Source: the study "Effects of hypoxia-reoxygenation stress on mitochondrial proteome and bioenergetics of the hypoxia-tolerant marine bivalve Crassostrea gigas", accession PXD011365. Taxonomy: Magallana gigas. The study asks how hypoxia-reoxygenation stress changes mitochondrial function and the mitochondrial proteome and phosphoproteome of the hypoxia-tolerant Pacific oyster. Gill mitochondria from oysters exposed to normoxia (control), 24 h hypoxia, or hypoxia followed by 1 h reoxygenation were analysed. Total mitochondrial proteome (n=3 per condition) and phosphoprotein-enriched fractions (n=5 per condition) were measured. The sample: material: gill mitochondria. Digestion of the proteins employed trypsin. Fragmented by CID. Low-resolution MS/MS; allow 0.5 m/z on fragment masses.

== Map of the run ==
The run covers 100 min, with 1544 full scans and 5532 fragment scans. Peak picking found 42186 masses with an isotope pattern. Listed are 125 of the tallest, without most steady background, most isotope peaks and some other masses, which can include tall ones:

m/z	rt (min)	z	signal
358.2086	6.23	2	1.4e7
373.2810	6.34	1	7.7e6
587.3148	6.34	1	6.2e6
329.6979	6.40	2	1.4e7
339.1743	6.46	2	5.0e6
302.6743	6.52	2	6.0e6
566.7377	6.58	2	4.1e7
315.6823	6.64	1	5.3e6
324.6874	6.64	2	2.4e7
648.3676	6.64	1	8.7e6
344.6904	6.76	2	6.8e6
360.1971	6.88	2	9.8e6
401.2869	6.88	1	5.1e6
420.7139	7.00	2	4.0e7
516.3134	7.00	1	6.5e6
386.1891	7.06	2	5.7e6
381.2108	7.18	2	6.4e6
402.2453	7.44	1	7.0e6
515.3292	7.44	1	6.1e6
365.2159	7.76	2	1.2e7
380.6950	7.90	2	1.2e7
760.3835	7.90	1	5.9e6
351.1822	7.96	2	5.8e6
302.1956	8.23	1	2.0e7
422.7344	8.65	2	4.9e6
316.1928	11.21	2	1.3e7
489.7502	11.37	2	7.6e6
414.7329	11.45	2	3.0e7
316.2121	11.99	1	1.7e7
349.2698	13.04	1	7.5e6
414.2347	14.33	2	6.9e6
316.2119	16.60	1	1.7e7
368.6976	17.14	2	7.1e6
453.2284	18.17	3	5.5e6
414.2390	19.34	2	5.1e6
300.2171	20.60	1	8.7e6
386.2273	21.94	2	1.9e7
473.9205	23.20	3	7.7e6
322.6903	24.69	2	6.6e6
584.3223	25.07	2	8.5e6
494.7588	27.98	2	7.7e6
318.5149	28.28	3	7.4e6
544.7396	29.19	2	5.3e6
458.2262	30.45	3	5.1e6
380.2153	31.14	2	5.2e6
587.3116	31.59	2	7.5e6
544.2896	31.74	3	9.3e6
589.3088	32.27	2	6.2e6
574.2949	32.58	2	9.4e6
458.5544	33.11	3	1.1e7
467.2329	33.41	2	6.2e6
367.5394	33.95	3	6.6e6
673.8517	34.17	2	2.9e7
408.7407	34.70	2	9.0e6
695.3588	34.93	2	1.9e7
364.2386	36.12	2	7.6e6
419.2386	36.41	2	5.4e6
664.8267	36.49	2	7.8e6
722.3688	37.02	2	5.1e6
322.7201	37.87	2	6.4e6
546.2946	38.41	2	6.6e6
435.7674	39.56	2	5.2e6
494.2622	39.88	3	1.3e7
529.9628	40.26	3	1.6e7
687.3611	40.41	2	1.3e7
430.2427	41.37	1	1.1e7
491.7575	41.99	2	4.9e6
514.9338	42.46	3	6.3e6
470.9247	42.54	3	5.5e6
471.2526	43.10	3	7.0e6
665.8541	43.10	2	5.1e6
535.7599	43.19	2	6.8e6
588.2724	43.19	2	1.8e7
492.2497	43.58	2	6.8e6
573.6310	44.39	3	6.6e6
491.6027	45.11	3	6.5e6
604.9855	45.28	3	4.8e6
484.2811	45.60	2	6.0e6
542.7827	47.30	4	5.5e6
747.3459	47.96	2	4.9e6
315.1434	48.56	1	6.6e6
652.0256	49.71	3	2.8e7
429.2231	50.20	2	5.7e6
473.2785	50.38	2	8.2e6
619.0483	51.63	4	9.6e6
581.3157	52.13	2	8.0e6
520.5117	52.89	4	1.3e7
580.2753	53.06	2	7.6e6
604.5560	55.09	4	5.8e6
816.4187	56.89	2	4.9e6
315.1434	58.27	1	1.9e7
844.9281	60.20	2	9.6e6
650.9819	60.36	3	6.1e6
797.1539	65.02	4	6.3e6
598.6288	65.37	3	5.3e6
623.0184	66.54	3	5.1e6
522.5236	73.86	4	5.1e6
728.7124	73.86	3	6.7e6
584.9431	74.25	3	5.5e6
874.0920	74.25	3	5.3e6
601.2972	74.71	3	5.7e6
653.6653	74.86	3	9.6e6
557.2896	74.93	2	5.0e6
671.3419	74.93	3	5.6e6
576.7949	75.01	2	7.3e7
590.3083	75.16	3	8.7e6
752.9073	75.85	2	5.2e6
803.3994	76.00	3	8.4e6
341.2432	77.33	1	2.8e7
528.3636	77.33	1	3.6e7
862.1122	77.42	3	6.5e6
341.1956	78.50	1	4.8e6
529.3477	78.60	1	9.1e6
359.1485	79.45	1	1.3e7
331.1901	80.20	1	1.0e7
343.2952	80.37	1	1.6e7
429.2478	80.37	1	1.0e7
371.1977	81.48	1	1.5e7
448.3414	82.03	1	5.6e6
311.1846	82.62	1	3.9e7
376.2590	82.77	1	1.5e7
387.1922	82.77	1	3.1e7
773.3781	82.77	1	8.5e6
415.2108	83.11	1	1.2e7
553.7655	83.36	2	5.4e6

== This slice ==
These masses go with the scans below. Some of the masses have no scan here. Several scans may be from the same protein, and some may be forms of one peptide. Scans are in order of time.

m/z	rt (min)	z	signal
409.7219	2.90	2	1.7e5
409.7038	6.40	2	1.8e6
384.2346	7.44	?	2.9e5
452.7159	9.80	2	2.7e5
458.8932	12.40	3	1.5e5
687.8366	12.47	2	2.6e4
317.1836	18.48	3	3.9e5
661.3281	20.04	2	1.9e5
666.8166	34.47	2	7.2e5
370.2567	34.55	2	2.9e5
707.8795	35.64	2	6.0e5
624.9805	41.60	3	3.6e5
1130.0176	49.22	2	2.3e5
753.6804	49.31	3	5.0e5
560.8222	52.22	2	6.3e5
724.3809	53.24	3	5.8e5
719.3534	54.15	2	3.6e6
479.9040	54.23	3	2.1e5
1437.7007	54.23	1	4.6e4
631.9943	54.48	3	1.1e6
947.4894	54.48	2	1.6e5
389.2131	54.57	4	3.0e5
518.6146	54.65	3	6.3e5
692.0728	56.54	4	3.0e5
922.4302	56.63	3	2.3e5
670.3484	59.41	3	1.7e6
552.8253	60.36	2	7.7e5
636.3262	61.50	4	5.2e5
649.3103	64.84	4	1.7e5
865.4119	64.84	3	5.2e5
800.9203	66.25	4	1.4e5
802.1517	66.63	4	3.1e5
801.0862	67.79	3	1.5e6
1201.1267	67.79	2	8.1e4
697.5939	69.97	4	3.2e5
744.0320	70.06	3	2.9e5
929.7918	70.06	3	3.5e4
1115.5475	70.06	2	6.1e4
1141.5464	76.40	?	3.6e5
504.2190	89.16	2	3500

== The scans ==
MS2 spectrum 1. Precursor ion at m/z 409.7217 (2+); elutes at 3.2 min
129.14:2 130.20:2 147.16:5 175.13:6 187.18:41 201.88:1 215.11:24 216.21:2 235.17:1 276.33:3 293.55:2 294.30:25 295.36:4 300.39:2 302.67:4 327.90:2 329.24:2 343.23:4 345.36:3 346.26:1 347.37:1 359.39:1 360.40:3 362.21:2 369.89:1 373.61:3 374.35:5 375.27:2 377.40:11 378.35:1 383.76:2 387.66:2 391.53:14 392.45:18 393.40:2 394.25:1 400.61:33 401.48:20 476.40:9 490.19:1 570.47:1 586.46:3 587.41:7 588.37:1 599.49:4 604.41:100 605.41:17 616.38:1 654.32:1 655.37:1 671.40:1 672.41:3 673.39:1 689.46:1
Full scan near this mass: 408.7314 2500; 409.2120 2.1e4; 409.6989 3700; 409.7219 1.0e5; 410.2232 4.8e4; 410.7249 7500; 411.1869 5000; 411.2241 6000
First choice: TIQNSQK
Confidence: more likely than not, 80%
From: Myosin heavy chain, non-muscle (CGI_10008717, K1QXX7, Magallana gigas), if the peptide is right
Labelled peaks: [(147.16, "y1"), (187.18, "a2"), (215.11, "b2"), (302.67, "y5^2"), (343.23, "b3"), (400.61, "parent-18^2"), (476.40, "y4"), (586.46, "y5-18"), (587.41, "y5-17"), (588.37, "y5-17 iso1"), (604.41, "y5"), (605.41, "y5 iso1"), (672.41, "b6"), (673.39, "b6 iso1")]

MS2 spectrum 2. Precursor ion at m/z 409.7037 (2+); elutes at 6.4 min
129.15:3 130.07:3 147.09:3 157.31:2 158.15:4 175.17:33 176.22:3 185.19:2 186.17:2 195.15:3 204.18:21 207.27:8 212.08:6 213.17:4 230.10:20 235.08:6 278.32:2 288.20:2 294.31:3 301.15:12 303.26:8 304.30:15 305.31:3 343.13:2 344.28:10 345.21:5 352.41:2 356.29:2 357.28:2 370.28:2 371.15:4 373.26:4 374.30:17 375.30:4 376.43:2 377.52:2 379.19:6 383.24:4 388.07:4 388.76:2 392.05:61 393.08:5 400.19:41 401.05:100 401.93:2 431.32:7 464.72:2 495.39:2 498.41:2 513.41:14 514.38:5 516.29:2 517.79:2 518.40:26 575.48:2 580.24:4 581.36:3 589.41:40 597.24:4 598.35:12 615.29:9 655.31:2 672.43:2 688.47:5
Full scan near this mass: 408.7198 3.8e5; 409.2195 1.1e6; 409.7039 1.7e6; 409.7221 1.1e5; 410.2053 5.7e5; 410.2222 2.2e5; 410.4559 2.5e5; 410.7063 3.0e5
First choice: DNASQVGK
Confidence: almost certain, 99%
From: Succinate-semialdehyde dehydrogenase, mitochondrial (CGI_10008392, K1PV02, Magallana gigas)
Labelled peaks: [(129.15, "y1-18"), (147.09, "y1"), (204.18, "y2"), (212.08, "b2-18"), (230.10, "b2"), (301.15, "b3"), (303.26, "y3"), (371.15, "b4-17"), (401.05, "parent-18^2"), (431.32, "y4"), (516.29, "b5"), (518.40, "y5"), (589.41, "y6"), (597.24, "b6-18"), (598.35, "b6-17"), (615.29, "b6"), (672.43, "b7")]

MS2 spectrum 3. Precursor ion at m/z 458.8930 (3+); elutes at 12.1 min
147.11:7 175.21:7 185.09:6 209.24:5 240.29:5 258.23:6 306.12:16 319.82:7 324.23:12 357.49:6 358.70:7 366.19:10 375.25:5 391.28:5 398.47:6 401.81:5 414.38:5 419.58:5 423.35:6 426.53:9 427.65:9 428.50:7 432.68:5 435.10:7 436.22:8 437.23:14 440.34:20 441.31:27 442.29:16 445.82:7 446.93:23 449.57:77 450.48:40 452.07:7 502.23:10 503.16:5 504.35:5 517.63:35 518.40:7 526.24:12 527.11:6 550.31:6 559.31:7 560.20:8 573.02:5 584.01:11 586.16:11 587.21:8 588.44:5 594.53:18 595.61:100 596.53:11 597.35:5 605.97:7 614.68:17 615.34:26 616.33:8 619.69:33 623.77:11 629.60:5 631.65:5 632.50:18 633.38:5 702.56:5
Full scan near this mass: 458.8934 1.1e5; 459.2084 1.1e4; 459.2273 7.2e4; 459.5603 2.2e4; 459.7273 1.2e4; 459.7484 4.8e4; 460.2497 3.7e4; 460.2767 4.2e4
First choice: HADQYKEQVEK
Confidence: almost certain, 99%
From: Myosin heavy chain, non-muscle (CGI_10008717, K1QXX7, Magallana gigas)
Labelled peaks: [(147.11, "y1"), (209.24, "b2"), (258.23, "y2-18"), (306.12, "b3-18"), (324.23, "b3"), (375.25, "y3"), (526.24, "y8^2"), (584.01, "y9^2"), (615.34, "b5"), (616.33, "b5 iso1"), (619.69, "y10^2"), (632.50, "y5"), (633.38, "y5 iso1")]

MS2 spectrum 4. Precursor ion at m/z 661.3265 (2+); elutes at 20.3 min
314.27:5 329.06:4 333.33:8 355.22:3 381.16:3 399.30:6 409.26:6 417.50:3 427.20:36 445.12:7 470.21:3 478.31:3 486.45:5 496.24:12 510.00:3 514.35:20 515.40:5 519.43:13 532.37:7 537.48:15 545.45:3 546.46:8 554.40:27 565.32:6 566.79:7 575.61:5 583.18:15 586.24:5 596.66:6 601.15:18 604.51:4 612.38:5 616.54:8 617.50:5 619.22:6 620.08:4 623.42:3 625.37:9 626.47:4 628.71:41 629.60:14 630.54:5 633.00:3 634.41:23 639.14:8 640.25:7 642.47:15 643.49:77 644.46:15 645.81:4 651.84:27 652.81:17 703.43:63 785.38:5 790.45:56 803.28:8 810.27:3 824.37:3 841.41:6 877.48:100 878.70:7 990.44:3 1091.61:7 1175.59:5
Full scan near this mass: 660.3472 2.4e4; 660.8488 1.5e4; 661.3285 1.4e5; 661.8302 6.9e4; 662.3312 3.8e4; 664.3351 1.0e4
First choice: ETTISSPSPSTSK
Confidence: almost certain, 99%
From: GAIN-B domain-containing protein (A0A8W8P1I7, Magallana gigas)
Labelled peaks: [(314.27, "b3-18"), (427.20, "b4-18"), (514.35, "b5-18"), (515.40, "b5-18 iso1"), (519.43, "y5"), (532.37, "b5"), (537.48, "y11-18^2"), (546.46, "y11^2"), (619.22, "b6"), (703.43, "y7"), (785.38, "b8-18"), (790.45, "y8"), (803.28, "b8"), (877.48, "y9"), (1091.61, "y11")]

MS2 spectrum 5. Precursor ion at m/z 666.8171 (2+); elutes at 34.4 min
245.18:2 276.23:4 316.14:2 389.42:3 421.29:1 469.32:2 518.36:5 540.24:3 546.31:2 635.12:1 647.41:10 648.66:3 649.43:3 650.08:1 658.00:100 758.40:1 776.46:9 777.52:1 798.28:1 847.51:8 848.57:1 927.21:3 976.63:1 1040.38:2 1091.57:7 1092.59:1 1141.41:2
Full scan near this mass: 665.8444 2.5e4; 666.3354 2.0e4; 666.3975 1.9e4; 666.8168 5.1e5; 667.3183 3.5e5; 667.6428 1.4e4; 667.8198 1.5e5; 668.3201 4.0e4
First choice: QIDEAEEEITR
Confidence: almost certain, 99%
From: Myosin heavy chain, non-muscle (CGI_10008717, K1QXX7, Magallana gigas)
Labelled peaks: [(276.23, "y2"), (389.42, "y3"), (518.36, "y4"), (540.24, "b5-17"), (647.41, "y5"), (658.00, "parent-18^2"), (758.40, "y6-18"), (776.46, "y6"), (777.52, "y6 iso1"), (847.51, "y7"), (848.57, "y7 iso1"), (1040.38, "b9-17"), (1091.57, "y9"), (1092.59, "y9 iso1")]

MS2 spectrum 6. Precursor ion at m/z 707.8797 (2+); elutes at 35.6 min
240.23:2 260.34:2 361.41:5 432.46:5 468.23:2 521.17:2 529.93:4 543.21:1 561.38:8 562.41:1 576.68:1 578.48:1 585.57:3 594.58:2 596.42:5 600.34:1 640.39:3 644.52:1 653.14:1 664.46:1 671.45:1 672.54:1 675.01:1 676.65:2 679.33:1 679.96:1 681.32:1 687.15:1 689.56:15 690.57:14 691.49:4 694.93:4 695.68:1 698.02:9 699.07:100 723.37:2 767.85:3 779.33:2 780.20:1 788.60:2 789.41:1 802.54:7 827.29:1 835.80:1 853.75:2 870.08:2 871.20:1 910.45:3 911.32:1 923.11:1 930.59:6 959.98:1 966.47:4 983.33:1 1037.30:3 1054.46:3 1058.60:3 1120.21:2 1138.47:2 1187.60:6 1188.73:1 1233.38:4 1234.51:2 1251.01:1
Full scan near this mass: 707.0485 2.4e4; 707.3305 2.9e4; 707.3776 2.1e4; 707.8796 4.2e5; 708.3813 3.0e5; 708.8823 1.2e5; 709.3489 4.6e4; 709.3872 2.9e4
First choice: QVEQQLQEATIK
Confidence: almost certain, 99%
From: Myosin heavy chain, non-muscle (CGI_10008717, K1QXX7, Magallana gigas)
Labelled peaks: [(361.41, "y3"), (432.46, "y4"), (529.93, "y9^2"), (561.38, "y5"), (562.41, "y5 iso1"), (594.58, "y10^2"), (596.42, "b5-17"), (689.56, "y6"), (699.07, "parent-18^2"), (802.54, "y7"), (930.59, "y8"), (966.47, "b8-17"), (1054.46, "b9"), (1058.60, "y9"), (1187.60, "y10"), (1188.73, "y10 iso1")]

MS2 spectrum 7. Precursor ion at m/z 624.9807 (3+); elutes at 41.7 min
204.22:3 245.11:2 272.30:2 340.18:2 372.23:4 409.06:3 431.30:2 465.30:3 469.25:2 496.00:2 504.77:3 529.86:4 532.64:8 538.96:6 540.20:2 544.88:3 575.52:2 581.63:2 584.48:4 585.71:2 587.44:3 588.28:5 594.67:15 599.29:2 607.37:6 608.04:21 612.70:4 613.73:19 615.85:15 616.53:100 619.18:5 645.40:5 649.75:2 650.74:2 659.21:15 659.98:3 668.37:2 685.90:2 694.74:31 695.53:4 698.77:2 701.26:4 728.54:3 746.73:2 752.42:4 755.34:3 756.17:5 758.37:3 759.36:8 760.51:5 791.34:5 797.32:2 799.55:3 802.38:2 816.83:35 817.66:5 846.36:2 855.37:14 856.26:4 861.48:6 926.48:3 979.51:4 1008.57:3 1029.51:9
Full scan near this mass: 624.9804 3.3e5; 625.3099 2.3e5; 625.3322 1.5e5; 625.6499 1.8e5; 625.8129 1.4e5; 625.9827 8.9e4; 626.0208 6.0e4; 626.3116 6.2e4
First choice: QIDEAEEEITRVNAQK
Confidence: almost certain, 99%
From: Myosin heavy chain, non-muscle (CGI_10008717, K1QXX7, Magallana gigas)
Labelled peaks: [(465.30, "y8^2"), (594.67, "y10^2"), (659.21, "y11^2"), (668.37, "b6-18"), (694.74, "y12^2"), (759.36, "y13^2"), (797.32, "b7-18"), (816.83, "y14^2"), (855.37, "b15-17^2 or b15-18^2"), (1029.51, "a9")]

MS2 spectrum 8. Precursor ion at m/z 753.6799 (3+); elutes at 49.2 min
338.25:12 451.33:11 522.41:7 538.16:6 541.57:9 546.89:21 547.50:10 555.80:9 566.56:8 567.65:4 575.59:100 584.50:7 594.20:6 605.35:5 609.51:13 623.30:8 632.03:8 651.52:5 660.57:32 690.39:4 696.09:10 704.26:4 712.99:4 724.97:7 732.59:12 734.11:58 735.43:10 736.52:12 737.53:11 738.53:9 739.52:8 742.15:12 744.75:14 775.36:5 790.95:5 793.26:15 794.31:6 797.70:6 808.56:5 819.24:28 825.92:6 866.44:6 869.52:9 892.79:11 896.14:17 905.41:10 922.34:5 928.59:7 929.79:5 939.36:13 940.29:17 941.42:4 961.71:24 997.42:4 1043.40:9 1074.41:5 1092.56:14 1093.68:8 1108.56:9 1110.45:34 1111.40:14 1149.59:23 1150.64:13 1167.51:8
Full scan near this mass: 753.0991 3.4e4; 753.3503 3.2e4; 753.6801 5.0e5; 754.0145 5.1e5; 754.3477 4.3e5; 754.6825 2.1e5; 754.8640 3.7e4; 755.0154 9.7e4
First choice: STSEAM[Oxidation]GIM[Oxidation]GIGPEEQSAIYR
Confidence: almost certain, 99%
From: Myosin heavy chain, non-muscle (CGI_10008717, K1QXX7, Magallana gigas)
Labelled peaks: [(338.25, "y2"), (451.33, "y3"), (522.41, "y4"), (546.89, "b11-18^2 or y9^2"), (555.80, "b11^2"), (575.59, "y10^2"), (584.50, "b12^2"), (605.35, "b6-18"), (609.51, "y5"), (623.30, "b6"), (632.03, "y11^2"), (660.57, "y12^2"), (734.11, "y13^2"), (775.36, "b8-18"), (793.26, "b8"), (794.31, "b8 iso1"), (819.24, "y15^2"), (825.92, "b16^2"), (866.44, "y7"), (869.52, "b17^2"), (892.79, "y16^2"), (896.14, "b18-18^2"), (922.34, "b9-18"), (940.29, "b9"), (941.42, "b9 iso1"), (961.71, "b19^2"), (997.42, "b10"), (1043.40, "b20^2"), (1092.56, "y9"), (1093.68, "y9 iso1"), (1110.45, "b11"), (1111.40, "b11 iso1"), (1149.59, "y10"), (1150.64, "y10 iso1"), (1167.51, "b12")]

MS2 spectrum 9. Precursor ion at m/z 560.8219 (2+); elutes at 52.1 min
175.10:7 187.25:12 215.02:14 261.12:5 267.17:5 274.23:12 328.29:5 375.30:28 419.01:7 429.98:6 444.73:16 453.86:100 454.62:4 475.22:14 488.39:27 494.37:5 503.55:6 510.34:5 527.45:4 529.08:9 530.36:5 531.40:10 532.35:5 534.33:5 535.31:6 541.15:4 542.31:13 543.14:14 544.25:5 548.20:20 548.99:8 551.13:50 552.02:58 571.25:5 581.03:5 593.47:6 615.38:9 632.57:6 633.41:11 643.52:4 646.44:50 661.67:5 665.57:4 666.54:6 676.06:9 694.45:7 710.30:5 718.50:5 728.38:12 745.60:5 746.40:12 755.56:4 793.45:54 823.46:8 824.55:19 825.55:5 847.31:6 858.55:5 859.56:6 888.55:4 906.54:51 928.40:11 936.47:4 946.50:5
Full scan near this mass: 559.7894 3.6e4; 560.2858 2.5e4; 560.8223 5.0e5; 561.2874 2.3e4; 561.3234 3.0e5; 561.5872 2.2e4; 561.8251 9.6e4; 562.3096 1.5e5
First choice: TLLM[Oxidation]SALTVR
Confidence: almost certain, 99%
From: Microsomal glutathione S-transferase 1 (A0A8W8LAE1, Magallana gigas)
Labelled peaks: [(175.10, "y1"), (187.25, "a2"), (215.02, "b2"), (274.23, "y2"), (328.29, "b3"), (375.30, "y3"), (453.86, "y8^2"), (475.22, "b4"), (488.39, "y4"), (510.34, "y9^2"), (534.33, "a5"), (542.31, "y5-17"), (552.02, "parent-18^2"), (615.38, "b6-18"), (633.41, "b6"), (646.44, "y6"), (728.38, "b7-18"), (746.40, "b7"), (793.45, "y7"), (888.55, "y8-18"), (906.54, "y8"), (946.50, "b9")]

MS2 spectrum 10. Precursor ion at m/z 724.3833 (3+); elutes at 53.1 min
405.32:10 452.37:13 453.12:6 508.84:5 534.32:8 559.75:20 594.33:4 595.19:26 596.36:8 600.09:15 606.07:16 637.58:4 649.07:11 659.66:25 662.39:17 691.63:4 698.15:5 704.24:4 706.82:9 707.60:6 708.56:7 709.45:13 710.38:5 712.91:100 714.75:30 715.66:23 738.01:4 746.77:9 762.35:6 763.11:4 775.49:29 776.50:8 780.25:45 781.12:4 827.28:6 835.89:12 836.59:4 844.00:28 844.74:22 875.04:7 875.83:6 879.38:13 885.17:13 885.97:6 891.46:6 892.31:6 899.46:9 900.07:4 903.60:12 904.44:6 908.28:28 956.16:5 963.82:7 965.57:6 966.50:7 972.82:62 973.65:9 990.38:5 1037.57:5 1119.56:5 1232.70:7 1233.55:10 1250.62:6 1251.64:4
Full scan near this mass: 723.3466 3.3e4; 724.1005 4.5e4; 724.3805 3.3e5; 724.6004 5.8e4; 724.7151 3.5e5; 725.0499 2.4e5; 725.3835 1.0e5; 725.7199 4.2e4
First choice: QVEQQLQEATIKLQETER
Confidence: almost certain, 99%
From: Myosin heavy chain, non-muscle (CGI_10008717, K1QXX7, Magallana gigas)
Labelled peaks: [(405.32, "y3"), (452.37, "y7^2"), (508.84, "y8^2"), (534.32, "y4"), (559.75, "y9^2"), (595.19, "y10^2"), (606.07, "y15^3"), (649.07, "y16^3"), (659.66, "y11^2"), (662.39, "y5"), (709.45, "b6-17"), (710.38, "b6-17 iso1"), (746.77, "b13-18^2"), (775.49, "y6"), (776.50, "y6 iso1"), (780.25, "y13^2"), (836.59, "b7-18"), (844.00, "y14^2"), (903.60, "y7"), (904.44, "y7 iso1"), (908.28, "y15^2"), (965.57, "b8-18"), (966.50, "b8-17"), (972.82, "y16^2")]

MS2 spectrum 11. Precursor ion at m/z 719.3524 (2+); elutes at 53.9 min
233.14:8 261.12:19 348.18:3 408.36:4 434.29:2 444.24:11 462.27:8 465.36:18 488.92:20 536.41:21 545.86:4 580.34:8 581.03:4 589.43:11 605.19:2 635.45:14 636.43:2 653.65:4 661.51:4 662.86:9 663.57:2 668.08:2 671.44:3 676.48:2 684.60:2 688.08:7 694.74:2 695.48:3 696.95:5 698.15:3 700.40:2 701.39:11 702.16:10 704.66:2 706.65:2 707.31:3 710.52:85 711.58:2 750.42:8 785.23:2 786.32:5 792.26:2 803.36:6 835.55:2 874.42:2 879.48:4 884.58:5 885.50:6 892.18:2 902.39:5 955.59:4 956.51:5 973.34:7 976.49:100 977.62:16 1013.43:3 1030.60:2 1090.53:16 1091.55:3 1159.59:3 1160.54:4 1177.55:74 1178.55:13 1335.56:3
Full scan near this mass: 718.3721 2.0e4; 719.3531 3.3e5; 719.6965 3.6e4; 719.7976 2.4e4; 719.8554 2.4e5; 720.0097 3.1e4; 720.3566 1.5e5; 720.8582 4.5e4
First choice: IFSNPEDVAGFGGK
Confidence: almost certain, 99%
From: Microsomal glutathione S-transferase 1 (A0A8W8LAE1, Magallana gigas)
Labelled peaks: [(233.14, "a2"), (261.12, "y3 or b2"), (348.18, "b3"), (408.36, "y4"), (434.29, "a4"), (444.24, "b4-18"), (462.27, "b4"), (465.36, "y5"), (488.92, "y10^2"), (536.41, "y6"), (545.86, "y11^2"), (589.43, "y12^2"), (635.45, "y7"), (636.43, "y7 iso1"), (662.86, "y13^2"), (671.44, "b6-17"), (710.52, "parent-18^2"), (750.42, "y8"), (786.32, "b7-17"), (803.36, "b7"), (879.48, "y9"), (885.50, "b8-17"), (902.39, "b8"), (955.59, "b9-18"), (956.51, "b9-17"), (973.34, "b9"), (976.49, "y10"), (977.62, "y10 iso1"), (1013.43, "b10-17"), (1030.60, "b10"), (1090.53, "y11"), (1091.55, "y11 iso1"), (1177.55, "y12"), (1178.55, "y12 iso1")]

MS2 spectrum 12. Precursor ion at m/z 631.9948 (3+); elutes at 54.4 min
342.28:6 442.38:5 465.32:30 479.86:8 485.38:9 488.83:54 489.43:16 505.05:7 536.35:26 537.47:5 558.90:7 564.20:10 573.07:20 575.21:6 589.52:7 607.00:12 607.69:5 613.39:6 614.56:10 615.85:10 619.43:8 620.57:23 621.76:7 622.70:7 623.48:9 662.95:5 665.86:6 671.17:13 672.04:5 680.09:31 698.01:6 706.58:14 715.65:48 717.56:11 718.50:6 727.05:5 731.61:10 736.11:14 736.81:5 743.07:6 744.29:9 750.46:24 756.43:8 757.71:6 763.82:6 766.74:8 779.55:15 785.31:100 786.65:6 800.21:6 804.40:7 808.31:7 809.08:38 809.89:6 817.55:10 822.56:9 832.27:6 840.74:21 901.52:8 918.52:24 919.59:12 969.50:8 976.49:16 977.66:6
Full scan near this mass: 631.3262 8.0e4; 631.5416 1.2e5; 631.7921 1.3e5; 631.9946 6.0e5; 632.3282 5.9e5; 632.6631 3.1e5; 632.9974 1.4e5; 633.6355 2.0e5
Against scan 11, this peptide measures about 456.27 Da heavier. Shared peaks include scan 11's y5, y6, y8, y10, y10^2, y12^2 and y13^2. Shifted by that mass: scan 11's b4 to 918.52 (b8 here).
First choice: LTNKIFSNPEDVAGFGGK
Confidence: almost certain, 99%
From: Microsomal glutathione S-transferase 1 (A0A8W8LAE1, Magallana gigas)
Labelled peaks: [(465.32, "y5"), (479.86, "y10-18^2"), (488.83, "y10^2"), (536.35, "y6"), (537.47, "y6 iso1"), (573.07, "b10^2"), (589.52, "y12^2"), (662.95, "y13^2"), (680.09, "b12^2"), (706.58, "b13-18^2"), (715.65, "b13^2"), (717.56, "b6"), (718.50, "b6 iso1"), (744.29, "b14^2"), (750.46, "y8"), (817.55, "b15^2"), (840.74, "y16^2"), (901.52, "b8-17"), (918.52, "b8"), (919.59, "b8 iso1"), (976.49, "y10"), (977.66, "y10 iso1")]

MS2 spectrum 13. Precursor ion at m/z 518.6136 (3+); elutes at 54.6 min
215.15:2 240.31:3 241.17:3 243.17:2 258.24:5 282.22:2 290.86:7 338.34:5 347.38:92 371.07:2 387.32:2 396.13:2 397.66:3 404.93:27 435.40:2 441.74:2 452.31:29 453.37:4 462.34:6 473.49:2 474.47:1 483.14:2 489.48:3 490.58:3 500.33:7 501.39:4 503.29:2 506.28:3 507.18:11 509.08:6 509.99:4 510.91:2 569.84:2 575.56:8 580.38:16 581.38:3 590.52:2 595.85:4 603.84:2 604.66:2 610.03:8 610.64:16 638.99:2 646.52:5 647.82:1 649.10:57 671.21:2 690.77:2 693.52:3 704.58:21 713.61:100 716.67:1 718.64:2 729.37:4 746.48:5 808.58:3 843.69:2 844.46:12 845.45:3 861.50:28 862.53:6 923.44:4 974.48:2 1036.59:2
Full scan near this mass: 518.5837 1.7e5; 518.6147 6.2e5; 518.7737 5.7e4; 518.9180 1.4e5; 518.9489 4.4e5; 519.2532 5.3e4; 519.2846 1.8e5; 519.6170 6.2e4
First choice: KEFLLDDIKNYR
Confidence: almost certain, 99%
From: Myosin heavy chain, non-muscle (CGI_10008717, K1QXX7, Magallana gigas)
Labelled peaks: [(258.24, "b2"), (290.86, "y4^2"), (338.34, "y2"), (347.38, "y5^2"), (404.93, "y6^2"), (452.31, "y3"), (462.34, "y7^2"), (500.33, "b4-18"), (575.56, "y9^2"), (580.38, "y4"), (581.38, "y4 iso1"), (649.10, "y10^2"), (693.52, "y5"), (704.58, "y11-18^2"), (713.61, "y11^2"), (746.48, "b6"), (808.58, "y6"), (844.46, "b7-17"), (845.45, "b7-17 iso1"), (861.50, "b7"), (862.53, "b7 iso1"), (923.44, "y7"), (1036.59, "y8")]

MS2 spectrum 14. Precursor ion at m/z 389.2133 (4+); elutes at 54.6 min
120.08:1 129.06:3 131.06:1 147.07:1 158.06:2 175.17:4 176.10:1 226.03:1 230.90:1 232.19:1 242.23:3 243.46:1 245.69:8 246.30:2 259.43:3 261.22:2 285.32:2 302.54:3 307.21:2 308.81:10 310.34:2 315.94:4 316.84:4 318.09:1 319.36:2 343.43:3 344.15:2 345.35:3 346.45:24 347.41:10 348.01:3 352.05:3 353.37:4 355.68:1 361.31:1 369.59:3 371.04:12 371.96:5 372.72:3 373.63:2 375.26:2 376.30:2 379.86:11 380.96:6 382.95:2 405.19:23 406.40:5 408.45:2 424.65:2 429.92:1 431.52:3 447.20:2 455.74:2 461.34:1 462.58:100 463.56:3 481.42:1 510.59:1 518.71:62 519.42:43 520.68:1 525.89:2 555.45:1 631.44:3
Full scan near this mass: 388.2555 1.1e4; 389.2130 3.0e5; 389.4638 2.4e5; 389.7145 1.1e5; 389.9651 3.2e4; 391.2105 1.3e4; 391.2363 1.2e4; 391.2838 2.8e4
First choice: KEFLLDDIKNYR
Confidence: highly likely, 90%
From: Myosin heavy chain, non-muscle (CGI_10008717, K1QXX7, Magallana gigas)
Labelled peaks: [(175.17, "y1"), (308.81, "y7^3"), (346.45, "y8^3"), (405.19, "b3"), (462.58, "y7^2"), (518.71, "y8^2"), (631.44, "b5")]

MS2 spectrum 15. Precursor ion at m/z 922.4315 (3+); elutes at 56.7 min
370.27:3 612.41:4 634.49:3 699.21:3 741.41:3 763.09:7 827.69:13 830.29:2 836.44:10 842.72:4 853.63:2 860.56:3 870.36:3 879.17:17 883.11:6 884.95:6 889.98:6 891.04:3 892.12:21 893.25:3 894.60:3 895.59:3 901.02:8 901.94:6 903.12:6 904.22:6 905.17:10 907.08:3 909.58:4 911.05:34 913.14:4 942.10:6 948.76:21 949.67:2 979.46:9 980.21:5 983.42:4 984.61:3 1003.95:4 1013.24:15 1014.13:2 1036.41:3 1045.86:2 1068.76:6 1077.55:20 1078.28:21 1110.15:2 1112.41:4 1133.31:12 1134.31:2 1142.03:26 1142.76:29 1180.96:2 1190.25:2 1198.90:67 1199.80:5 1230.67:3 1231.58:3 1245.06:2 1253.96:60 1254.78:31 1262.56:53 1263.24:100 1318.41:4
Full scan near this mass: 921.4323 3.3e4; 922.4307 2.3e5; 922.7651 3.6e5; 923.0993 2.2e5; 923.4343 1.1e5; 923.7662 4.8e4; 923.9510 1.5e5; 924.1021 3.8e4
First choice: IQQLEEELEEEQSNSEM[Oxidation]LTDKAR
Confidence: almost certain, 99%
From: Myosin heavy chain, non-muscle (CGI_10008717, K1QXX7, Magallana gigas)
Labelled peaks: [(370.27, "b3"), (612.41, "b5"), (634.49, "y11^2"), (741.41, "b6"), (763.09, "y13^2"), (827.69, "y14^2"), (836.44, "y21-18^3 or y21-17^3"), (870.36, "b7"), (892.12, "y15^2"), (948.76, "y16^2"), (979.46, "y8"), (983.42, "b8"), (984.61, "b8 iso1"), (1013.24, "y17^2"), (1077.55, "y18^2"), (1112.41, "b9"), (1133.31, "y19-18^2 or y19-17^2"), (1142.03, "y19^2"), (1198.90, "y20^2"), (1262.56, "y21^2")]

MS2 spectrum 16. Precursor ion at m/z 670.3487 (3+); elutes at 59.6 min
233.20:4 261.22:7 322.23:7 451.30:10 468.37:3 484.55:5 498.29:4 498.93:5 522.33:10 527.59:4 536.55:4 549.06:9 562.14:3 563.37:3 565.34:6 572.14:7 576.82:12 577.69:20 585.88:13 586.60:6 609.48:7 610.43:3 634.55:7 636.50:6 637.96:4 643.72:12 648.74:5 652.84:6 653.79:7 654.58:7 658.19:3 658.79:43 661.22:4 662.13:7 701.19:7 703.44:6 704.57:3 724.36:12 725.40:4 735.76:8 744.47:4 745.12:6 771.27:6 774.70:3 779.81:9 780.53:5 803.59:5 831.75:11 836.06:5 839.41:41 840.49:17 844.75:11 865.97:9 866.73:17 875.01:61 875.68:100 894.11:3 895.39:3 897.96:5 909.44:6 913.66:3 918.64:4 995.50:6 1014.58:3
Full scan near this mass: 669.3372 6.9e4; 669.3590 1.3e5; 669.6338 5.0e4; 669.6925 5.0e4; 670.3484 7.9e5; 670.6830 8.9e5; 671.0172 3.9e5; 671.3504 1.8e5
First choice: FLSGGKIPLTGVDDSAEFR
Confidence: almost certain, 99%
From: Myosin heavy chain, non-muscle (CGI_10008717, K1QXX7, Magallana gigas)
Labelled peaks: [(233.20, "a2"), (261.22, "b2"), (322.23, "y2"), (451.30, "y3"), (498.29, "y9^2"), (522.33, "y4"), (536.55, "b11^2"), (549.06, "y10^2"), (576.82, "b12-18^2"), (585.88, "b12^2"), (609.48, "y5"), (610.43, "y5 iso1"), (643.72, "b13^2"), (703.44, "b7"), (704.57, "b7 iso1"), (724.36, "y6"), (725.40, "y6 iso1"), (744.47, "b15^2"), (779.81, "b16^2"), (831.75, "y16^2"), (839.41, "y7"), (840.49, "y7 iso1"), (844.75, "b17^2"), (865.97, "y17-18^2"), (875.01, "y17^2"), (913.66, "b9"), (995.50, "y9"), (1014.58, "b10")]

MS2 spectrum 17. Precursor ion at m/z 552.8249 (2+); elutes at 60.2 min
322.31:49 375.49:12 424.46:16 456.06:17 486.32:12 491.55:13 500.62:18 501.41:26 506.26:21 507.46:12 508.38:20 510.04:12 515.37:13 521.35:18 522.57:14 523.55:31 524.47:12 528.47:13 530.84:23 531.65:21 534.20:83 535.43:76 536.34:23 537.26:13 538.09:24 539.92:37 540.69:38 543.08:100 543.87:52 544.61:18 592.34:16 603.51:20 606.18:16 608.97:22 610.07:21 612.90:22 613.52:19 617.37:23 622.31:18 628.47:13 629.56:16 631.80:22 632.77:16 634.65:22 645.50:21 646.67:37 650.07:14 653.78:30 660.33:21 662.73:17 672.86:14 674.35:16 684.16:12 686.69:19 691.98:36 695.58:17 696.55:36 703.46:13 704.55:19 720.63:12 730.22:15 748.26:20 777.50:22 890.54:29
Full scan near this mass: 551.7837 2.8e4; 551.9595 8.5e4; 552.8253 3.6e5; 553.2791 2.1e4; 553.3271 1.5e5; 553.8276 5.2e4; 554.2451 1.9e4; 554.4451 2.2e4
Compared with scan 9, this peptide measures about 15.99 Da lighter. The peaks in common include that scan's y6. Moved by the same mass: scan 9's b6 to 617.37, y7 to 777.50, y8 to 890.54.
First choice: TLLMSALTVR
Confidence: highly likely, 90%
From: Microsomal glutathione S-transferase 1 (A0A8W8LAE1, Magallana gigas)
Labelled peaks: [(617.37, "b6"), (646.67, "y6"), (777.50, "y7"), (890.54, "y8")]

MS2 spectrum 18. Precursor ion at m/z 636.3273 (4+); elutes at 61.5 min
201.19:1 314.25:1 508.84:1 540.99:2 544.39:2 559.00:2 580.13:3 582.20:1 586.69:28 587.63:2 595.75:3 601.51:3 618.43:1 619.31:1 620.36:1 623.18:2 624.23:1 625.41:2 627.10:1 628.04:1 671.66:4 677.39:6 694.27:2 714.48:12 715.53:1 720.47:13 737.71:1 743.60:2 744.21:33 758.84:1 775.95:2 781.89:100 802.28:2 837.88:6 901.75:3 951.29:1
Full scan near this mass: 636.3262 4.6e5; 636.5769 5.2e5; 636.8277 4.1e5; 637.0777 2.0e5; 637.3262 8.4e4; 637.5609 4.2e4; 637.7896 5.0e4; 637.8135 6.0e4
First choice: SILAEQVQASEEVAAEAEEARRR
Confidence: almost certain, 99%
From: Myosin heavy chain, non-muscle (CGI_10008717, K1QXX7, Magallana gigas)
Labelled peaks: [(580.13, "y10^2"), (601.51, "y16^3"), (677.39, "y18^3"), (714.48, "y19-17^3 or y19-18^3"), (720.47, "y19^3"), (781.89, "y21^3"), (802.28, "y14^2"), (837.88, "y15^2"), (901.75, "y16^2")]

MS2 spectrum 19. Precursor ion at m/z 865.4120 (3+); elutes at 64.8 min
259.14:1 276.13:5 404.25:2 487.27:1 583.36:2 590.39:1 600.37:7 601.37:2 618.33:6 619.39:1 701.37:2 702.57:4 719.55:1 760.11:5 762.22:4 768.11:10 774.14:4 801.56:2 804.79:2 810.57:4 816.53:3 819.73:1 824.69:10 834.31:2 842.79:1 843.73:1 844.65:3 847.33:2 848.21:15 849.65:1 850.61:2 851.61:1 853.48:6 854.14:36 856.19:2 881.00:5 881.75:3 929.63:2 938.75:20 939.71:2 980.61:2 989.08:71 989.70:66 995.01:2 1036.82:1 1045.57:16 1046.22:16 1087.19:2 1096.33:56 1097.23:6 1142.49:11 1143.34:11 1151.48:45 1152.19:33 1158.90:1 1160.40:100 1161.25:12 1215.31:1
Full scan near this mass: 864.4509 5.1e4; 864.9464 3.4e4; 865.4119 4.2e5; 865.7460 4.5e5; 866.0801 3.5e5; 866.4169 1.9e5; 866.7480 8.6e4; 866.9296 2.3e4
First choice: FQQTITDLEDQLEEEEQSRQK
Confidence: almost certain, 99%
From: Myosin heavy chain, non-muscle (CGI_10008717, K1QXX7, Magallana gigas)
Labelled peaks: [(276.13, "b2"), (600.37, "b5-18"), (618.33, "b5"), (619.39, "b5 iso1"), (702.57, "y11^2"), (760.11, "y12^2"), (768.11, "y19-18^3 or y19-17^3"), (824.69, "y13^2"), (881.00, "y14^2"), (938.75, "y15^2"), (989.08, "y16^2"), (1045.57, "y17^2"), (1096.33, "y18^2"), (1160.40, "y19^2 or b19^2")]

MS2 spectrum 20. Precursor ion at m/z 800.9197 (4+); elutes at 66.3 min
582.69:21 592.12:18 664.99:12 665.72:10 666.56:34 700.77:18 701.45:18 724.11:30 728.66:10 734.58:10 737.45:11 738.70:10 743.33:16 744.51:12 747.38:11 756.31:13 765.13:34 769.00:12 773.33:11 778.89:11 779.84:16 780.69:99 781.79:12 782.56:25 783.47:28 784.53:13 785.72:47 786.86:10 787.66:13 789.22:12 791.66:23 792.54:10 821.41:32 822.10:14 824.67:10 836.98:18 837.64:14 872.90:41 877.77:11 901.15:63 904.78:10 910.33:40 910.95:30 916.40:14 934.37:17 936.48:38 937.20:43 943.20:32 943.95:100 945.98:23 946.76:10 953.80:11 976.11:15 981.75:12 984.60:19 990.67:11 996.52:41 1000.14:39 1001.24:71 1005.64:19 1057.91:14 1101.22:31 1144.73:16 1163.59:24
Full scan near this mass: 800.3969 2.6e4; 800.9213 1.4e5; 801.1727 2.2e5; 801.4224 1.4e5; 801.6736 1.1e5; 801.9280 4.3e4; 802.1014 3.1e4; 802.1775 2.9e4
First choice: TIQNSQKISSLEAQLLDAQELANEETKAK
Confidence: highly likely, 90%
From: Myosin heavy chain, non-muscle (CGI_10008717, K1QXX7, Magallana gigas)
Labelled peaks: [(666.56, "y12^2"), (765.13, "b14^2"), (780.69, "y14^2"), (821.41, "b15^2"), (836.98, "y15^2"), (901.15, "y16^2"), (936.48, "y17^2"), (996.52, "y27^3"), (1001.24, "y18^2"), (1101.22, "y20^2"), (1144.73, "y21^2")]

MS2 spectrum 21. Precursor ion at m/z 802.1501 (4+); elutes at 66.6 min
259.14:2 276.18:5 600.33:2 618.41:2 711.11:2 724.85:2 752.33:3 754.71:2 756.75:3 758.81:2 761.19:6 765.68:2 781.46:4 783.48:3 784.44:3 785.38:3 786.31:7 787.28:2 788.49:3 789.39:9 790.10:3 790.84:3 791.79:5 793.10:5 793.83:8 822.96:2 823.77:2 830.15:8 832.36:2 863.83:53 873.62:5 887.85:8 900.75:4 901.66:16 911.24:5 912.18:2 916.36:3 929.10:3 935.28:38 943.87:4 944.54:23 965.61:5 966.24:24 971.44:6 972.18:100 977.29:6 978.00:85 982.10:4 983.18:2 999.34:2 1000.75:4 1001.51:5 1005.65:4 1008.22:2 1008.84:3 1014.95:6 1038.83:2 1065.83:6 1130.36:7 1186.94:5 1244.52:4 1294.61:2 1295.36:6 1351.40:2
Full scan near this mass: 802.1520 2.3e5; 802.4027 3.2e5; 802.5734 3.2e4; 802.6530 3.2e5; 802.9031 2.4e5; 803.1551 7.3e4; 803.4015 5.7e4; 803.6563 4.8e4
Compared with scan 19, the neutral mass is about 611.36 Da heavier. Shared peaks include that scan's b5. Moved by the same mass, divided by the ion's charge: scan 19's y12^2 to 1065.83 (y17^2 here), y13^2 to 1130.36 (y18^2 here), y16^2 to 1294.61 (y21^2 here), y17^2 to 1351.40 (y22^2 here).
First choice: FQQTITDLEDQLEEEEQSRQKLQLEK
Confidence: almost certain, 99%
From: Myosin heavy chain, non-muscle (CGI_10008717, K1QXX7, Magallana gigas)
Labelled peaks: [(600.33, "b5-18"), (618.41, "b5"), (781.46, "b13^2"), (830.15, "y20^3"), (863.83, "y21^3"), (887.85, "y14^2"), (901.66, "b15-18^2"), (935.28, "y23^3 or y15-18^2"), (966.24, "b16-18^2"), (1065.83, "y17^2"), (1130.36, "y18^2"), (1294.61, "y21^2"), (1351.40, "y22^2")]

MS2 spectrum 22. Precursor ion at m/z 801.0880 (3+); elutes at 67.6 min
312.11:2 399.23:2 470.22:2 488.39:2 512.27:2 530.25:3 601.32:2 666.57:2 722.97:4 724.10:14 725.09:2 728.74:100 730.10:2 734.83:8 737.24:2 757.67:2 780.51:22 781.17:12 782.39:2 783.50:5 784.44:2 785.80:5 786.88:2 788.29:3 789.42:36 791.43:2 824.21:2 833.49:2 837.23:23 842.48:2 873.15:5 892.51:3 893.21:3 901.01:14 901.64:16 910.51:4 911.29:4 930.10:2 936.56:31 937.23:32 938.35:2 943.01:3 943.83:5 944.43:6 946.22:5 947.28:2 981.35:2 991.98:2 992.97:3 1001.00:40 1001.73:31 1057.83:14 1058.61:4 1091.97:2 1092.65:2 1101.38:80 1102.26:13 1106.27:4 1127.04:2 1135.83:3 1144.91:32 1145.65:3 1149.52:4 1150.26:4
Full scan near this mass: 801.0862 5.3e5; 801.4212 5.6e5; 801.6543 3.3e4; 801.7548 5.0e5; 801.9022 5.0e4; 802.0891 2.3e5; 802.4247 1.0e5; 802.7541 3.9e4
Against scan 20, the neutral mass is about 799.41 Da lighter. Shared peaks include that scan's y12^2, y14^2, y15^2, y16^2, y17^2, y18^2, y20^2 and y21^2.
First choice: ISSLEAQLLDAQELANEETKAK
Confidence: almost certain, 99%
From: Myosin heavy chain, non-muscle (CGI_10008717, K1QXX7, Magallana gigas)
Labelled peaks: [(530.25, "b5"), (601.32, "b6"), (666.57, "y12^2"), (724.10, "y13^2"), (780.51, "y14^2"), (837.23, "y15^2"), (842.48, "b8"), (901.01, "y16^2"), (936.56, "y17^2"), (1001.00, "y18^2"), (1057.83, "y19^2"), (1101.38, "y20^2"), (1144.91, "y21^2")]

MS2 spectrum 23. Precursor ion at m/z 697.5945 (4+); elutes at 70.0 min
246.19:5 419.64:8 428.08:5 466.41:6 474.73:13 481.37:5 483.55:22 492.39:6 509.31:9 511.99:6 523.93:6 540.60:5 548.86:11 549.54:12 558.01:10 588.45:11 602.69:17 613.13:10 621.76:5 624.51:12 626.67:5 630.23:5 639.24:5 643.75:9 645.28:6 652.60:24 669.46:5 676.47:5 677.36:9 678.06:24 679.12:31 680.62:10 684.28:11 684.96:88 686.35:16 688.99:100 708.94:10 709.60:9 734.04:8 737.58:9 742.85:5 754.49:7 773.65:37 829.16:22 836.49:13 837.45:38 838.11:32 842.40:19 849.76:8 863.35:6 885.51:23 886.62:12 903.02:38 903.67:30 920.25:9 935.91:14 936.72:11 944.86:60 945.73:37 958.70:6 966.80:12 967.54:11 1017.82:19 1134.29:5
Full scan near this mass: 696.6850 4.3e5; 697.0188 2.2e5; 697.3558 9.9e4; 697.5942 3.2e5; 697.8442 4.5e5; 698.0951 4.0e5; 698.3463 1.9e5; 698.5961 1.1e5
First choice: QLRDLQTQMQELQEDLDAEKEAR
Confidence: almost certain, 99%
From: Myosin heavy chain, non-muscle (CGI_10008717, K1QXX7, Magallana gigas)
Labelled peaks: [(246.19, "y2"), (466.41, "y8^2"), (492.39, "b8^2"), (523.93, "y9^2"), (558.01, "b9^2"), (588.45, "y10^2"), (621.76, "b10^2"), (645.28, "y16^3"), (652.60, "y11^2"), (677.36, "b11-18^2"), (679.12, "y17^3"), (686.35, "b11^2 or y6-17"), (708.94, "y12^2"), (734.04, "b12-18^2"), (742.85, "b12^2"), (754.49, "b6"), (773.65, "y13^2"), (837.45, "y14^2"), (903.02, "y15^2"), (1017.82, "y17^2")]

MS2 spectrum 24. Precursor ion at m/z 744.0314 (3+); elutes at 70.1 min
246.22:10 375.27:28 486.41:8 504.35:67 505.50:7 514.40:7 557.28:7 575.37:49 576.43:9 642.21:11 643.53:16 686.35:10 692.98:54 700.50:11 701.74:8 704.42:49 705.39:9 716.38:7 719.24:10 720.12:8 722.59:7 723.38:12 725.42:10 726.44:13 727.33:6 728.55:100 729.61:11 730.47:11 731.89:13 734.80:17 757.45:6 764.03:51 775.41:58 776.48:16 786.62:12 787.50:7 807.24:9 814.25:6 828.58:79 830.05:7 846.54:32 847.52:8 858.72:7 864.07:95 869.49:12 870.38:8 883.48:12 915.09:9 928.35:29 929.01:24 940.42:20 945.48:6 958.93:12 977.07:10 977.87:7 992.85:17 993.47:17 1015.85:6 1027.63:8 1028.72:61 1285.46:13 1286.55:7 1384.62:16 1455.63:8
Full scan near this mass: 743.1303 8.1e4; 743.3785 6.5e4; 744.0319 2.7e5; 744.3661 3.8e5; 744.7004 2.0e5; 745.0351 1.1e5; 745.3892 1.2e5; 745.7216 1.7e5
First choice: SILAEQVQASEEVAAEAEEAR
Confidence: almost certain, 99%
From: Myosin heavy chain, non-muscle (CGI_10008717, K1QXX7, Magallana gigas)
Labelled peaks: [(246.22, "y2"), (375.27, "y3"), (486.41, "a5"), (504.35, "y4"), (514.40, "b5"), (557.28, "y5-18"), (575.37, "y5"), (576.43, "y5 iso1"), (643.53, "b12^2"), (686.35, "y6-18"), (692.98, "b13^2"), (704.42, "y6"), (705.39, "y6 iso1"), (723.38, "b7-18"), (728.55, "b14^2"), (757.45, "y7-18"), (764.03, "b15^2"), (775.41, "y7"), (776.48, "y7 iso1"), (828.58, "b16^2"), (846.54, "y8"), (847.52, "y8 iso1"), (864.07, "b17^2"), (869.49, "b8"), (870.38, "b8 iso1"), (945.48, "y9"), (958.93, "y18^2"), (993.47, "b19^2"), (1015.85, "y19^2"), (1027.63, "b10"), (1028.72, "b20^2"), (1384.62, "b13")]

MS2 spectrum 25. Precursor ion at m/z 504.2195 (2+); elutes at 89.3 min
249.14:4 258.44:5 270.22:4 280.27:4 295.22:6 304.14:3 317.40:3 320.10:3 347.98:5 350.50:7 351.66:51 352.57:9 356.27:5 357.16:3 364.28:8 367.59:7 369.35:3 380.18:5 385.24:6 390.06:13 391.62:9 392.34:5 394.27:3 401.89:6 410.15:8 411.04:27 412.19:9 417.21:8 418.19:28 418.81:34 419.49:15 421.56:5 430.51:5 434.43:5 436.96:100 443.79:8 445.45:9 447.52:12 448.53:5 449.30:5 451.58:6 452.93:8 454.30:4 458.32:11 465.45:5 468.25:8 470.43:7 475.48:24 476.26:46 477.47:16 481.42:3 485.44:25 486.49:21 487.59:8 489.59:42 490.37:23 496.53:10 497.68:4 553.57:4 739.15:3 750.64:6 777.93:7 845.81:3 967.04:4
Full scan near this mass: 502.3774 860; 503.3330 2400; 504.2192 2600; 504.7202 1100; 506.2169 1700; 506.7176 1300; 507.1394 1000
First choice: unidentified

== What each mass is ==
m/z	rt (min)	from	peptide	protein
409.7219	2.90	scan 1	TIQNSQK (uncertain)	Myosin heavy chain, non-muscle (K1QXX7), if the peptide is right
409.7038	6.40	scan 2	DNASQVGK	Succinate-semialdehyde dehydrogenase, mitochondrial (K1PV02)
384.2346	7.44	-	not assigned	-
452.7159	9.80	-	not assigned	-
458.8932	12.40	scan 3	HADQYKEQVEK	Myosin heavy chain, non-muscle (K1QXX7)
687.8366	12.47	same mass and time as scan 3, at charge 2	HADQYKEQVEK	Myosin heavy chain, non-muscle (K1QXX7)
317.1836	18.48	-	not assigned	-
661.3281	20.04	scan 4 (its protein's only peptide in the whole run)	ETTISSPSPSTSK	GAIN-B domain-containing protein (A0A8W8P1I7) (rests on one peptide)
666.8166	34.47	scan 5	QIDEAEEEITR	Myosin heavy chain, non-muscle (K1QXX7)
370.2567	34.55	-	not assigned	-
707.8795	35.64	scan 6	QVEQQLQEATIK	Myosin heavy chain, non-muscle (K1QXX7)
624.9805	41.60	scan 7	QIDEAEEEITRVNAQK	Myosin heavy chain, non-muscle (K1QXX7)
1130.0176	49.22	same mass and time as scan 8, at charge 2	STSEAM[Oxidation]GIM[Oxidation]GIGPEEQSAIYR	Myosin heavy chain, non-muscle (K1QXX7)
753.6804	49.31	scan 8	STSEAM[Oxidation]GIM[Oxidation]GIGPEEQSAIYR	Myosin heavy chain, non-muscle (K1QXX7)
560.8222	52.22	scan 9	TLLM[Oxidation]SALTVR	Microsomal glutathione S-transferase 1 (A0A8W8LAE1)
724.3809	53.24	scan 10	QVEQQLQEATIKLQETER	Myosin heavy chain, non-muscle (K1QXX7)
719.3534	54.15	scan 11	IFSNPEDVAGFGGK	Microsomal glutathione S-transferase 1 (A0A8W8LAE1)
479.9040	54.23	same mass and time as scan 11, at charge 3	IFSNPEDVAGFGGK	Microsomal glutathione S-transferase 1 (A0A8W8LAE1)
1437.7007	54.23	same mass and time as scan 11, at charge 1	IFSNPEDVAGFGGK	Microsomal glutathione S-transferase 1 (A0A8W8LAE1)
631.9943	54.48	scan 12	LTNKIFSNPEDVAGFGGK	Microsomal glutathione S-transferase 1 (A0A8W8LAE1)
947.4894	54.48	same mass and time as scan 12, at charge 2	LTNKIFSNPEDVAGFGGK	Microsomal glutathione S-transferase 1 (A0A8W8LAE1)
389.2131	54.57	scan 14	KEFLLDDIKNYR	Myosin heavy chain, non-muscle (K1QXX7)
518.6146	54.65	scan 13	KEFLLDDIKNYR	Myosin heavy chain, non-muscle (K1QXX7)
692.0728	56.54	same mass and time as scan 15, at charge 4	IQQLEEELEEEQSNSEM[Oxidation]LTDKAR	Myosin heavy chain, non-muscle (K1QXX7)
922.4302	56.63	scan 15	IQQLEEELEEEQSNSEM[Oxidation]LTDKAR	Myosin heavy chain, non-muscle (K1QXX7)
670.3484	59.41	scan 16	FLSGGKIPLTGVDDSAEFR	Myosin heavy chain, non-muscle (K1QXX7)
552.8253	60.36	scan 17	TLLMSALTVR	Microsomal glutathione S-transferase 1 (A0A8W8LAE1)
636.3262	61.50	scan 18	SILAEQVQASEEVAAEAEEARRR	Myosin heavy chain, non-muscle (K1QXX7)
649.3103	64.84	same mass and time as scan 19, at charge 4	FQQTITDLEDQLEEEEQSRQK	Myosin heavy chain, non-muscle (K1QXX7)
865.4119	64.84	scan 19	FQQTITDLEDQLEEEEQSRQK	Myosin heavy chain, non-muscle (K1QXX7)
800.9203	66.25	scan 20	TIQNSQKISSLEAQLLDAQELANEETKAK	Myosin heavy chain, non-muscle (K1QXX7)
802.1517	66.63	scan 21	FQQTITDLEDQLEEEEQSRQKLQLEK	Myosin heavy chain, non-muscle (K1QXX7)
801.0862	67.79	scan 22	ISSLEAQLLDAQELANEETKAK	Myosin heavy chain, non-muscle (K1QXX7)
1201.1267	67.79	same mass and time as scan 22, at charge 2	ISSLEAQLLDAQELANEETKAK	Myosin heavy chain, non-muscle (K1QXX7)
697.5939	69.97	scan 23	QLRDLQTQMQELQEDLDAEKEAR	Myosin heavy chain, non-muscle (K1QXX7)
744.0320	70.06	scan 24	SILAEQVQASEEVAAEAEEAR	Myosin heavy chain, non-muscle (K1QXX7)
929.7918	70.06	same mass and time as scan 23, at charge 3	QLRDLQTQMQELQEDLDAEKEAR	Myosin heavy chain, non-muscle (K1QXX7)
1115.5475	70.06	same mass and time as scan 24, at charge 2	SILAEQVQASEEVAAEAEEAR	Myosin heavy chain, non-muscle (K1QXX7)
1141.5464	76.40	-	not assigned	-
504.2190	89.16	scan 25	not assigned	-

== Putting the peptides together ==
- Scans 3, 5, 6, 7, 8, 10, 13, 14, 15, 16, 18, 19, 20, 21, 22, 23 and 24: 16 peptides of Myosin heavy chain, non-muscle (CGI_10008717, K1QXX7, Magallana gigas). These scans cover residues 68-119, 654-676, 712-737, 876-898, 1020-1037, 1067-1095, 1502-1524, 1628-1638 and 1649-1664 of its 1727 residues. Scan 1 may belong here too.
- Scans 9, 11, 12 and 17: 3 peptides of Microsomal glutathione S-transferase 1 (A0A8W8LAE1, Magallana gigas). These scans cover residues 25-34 and 37-54 of its 147 residues.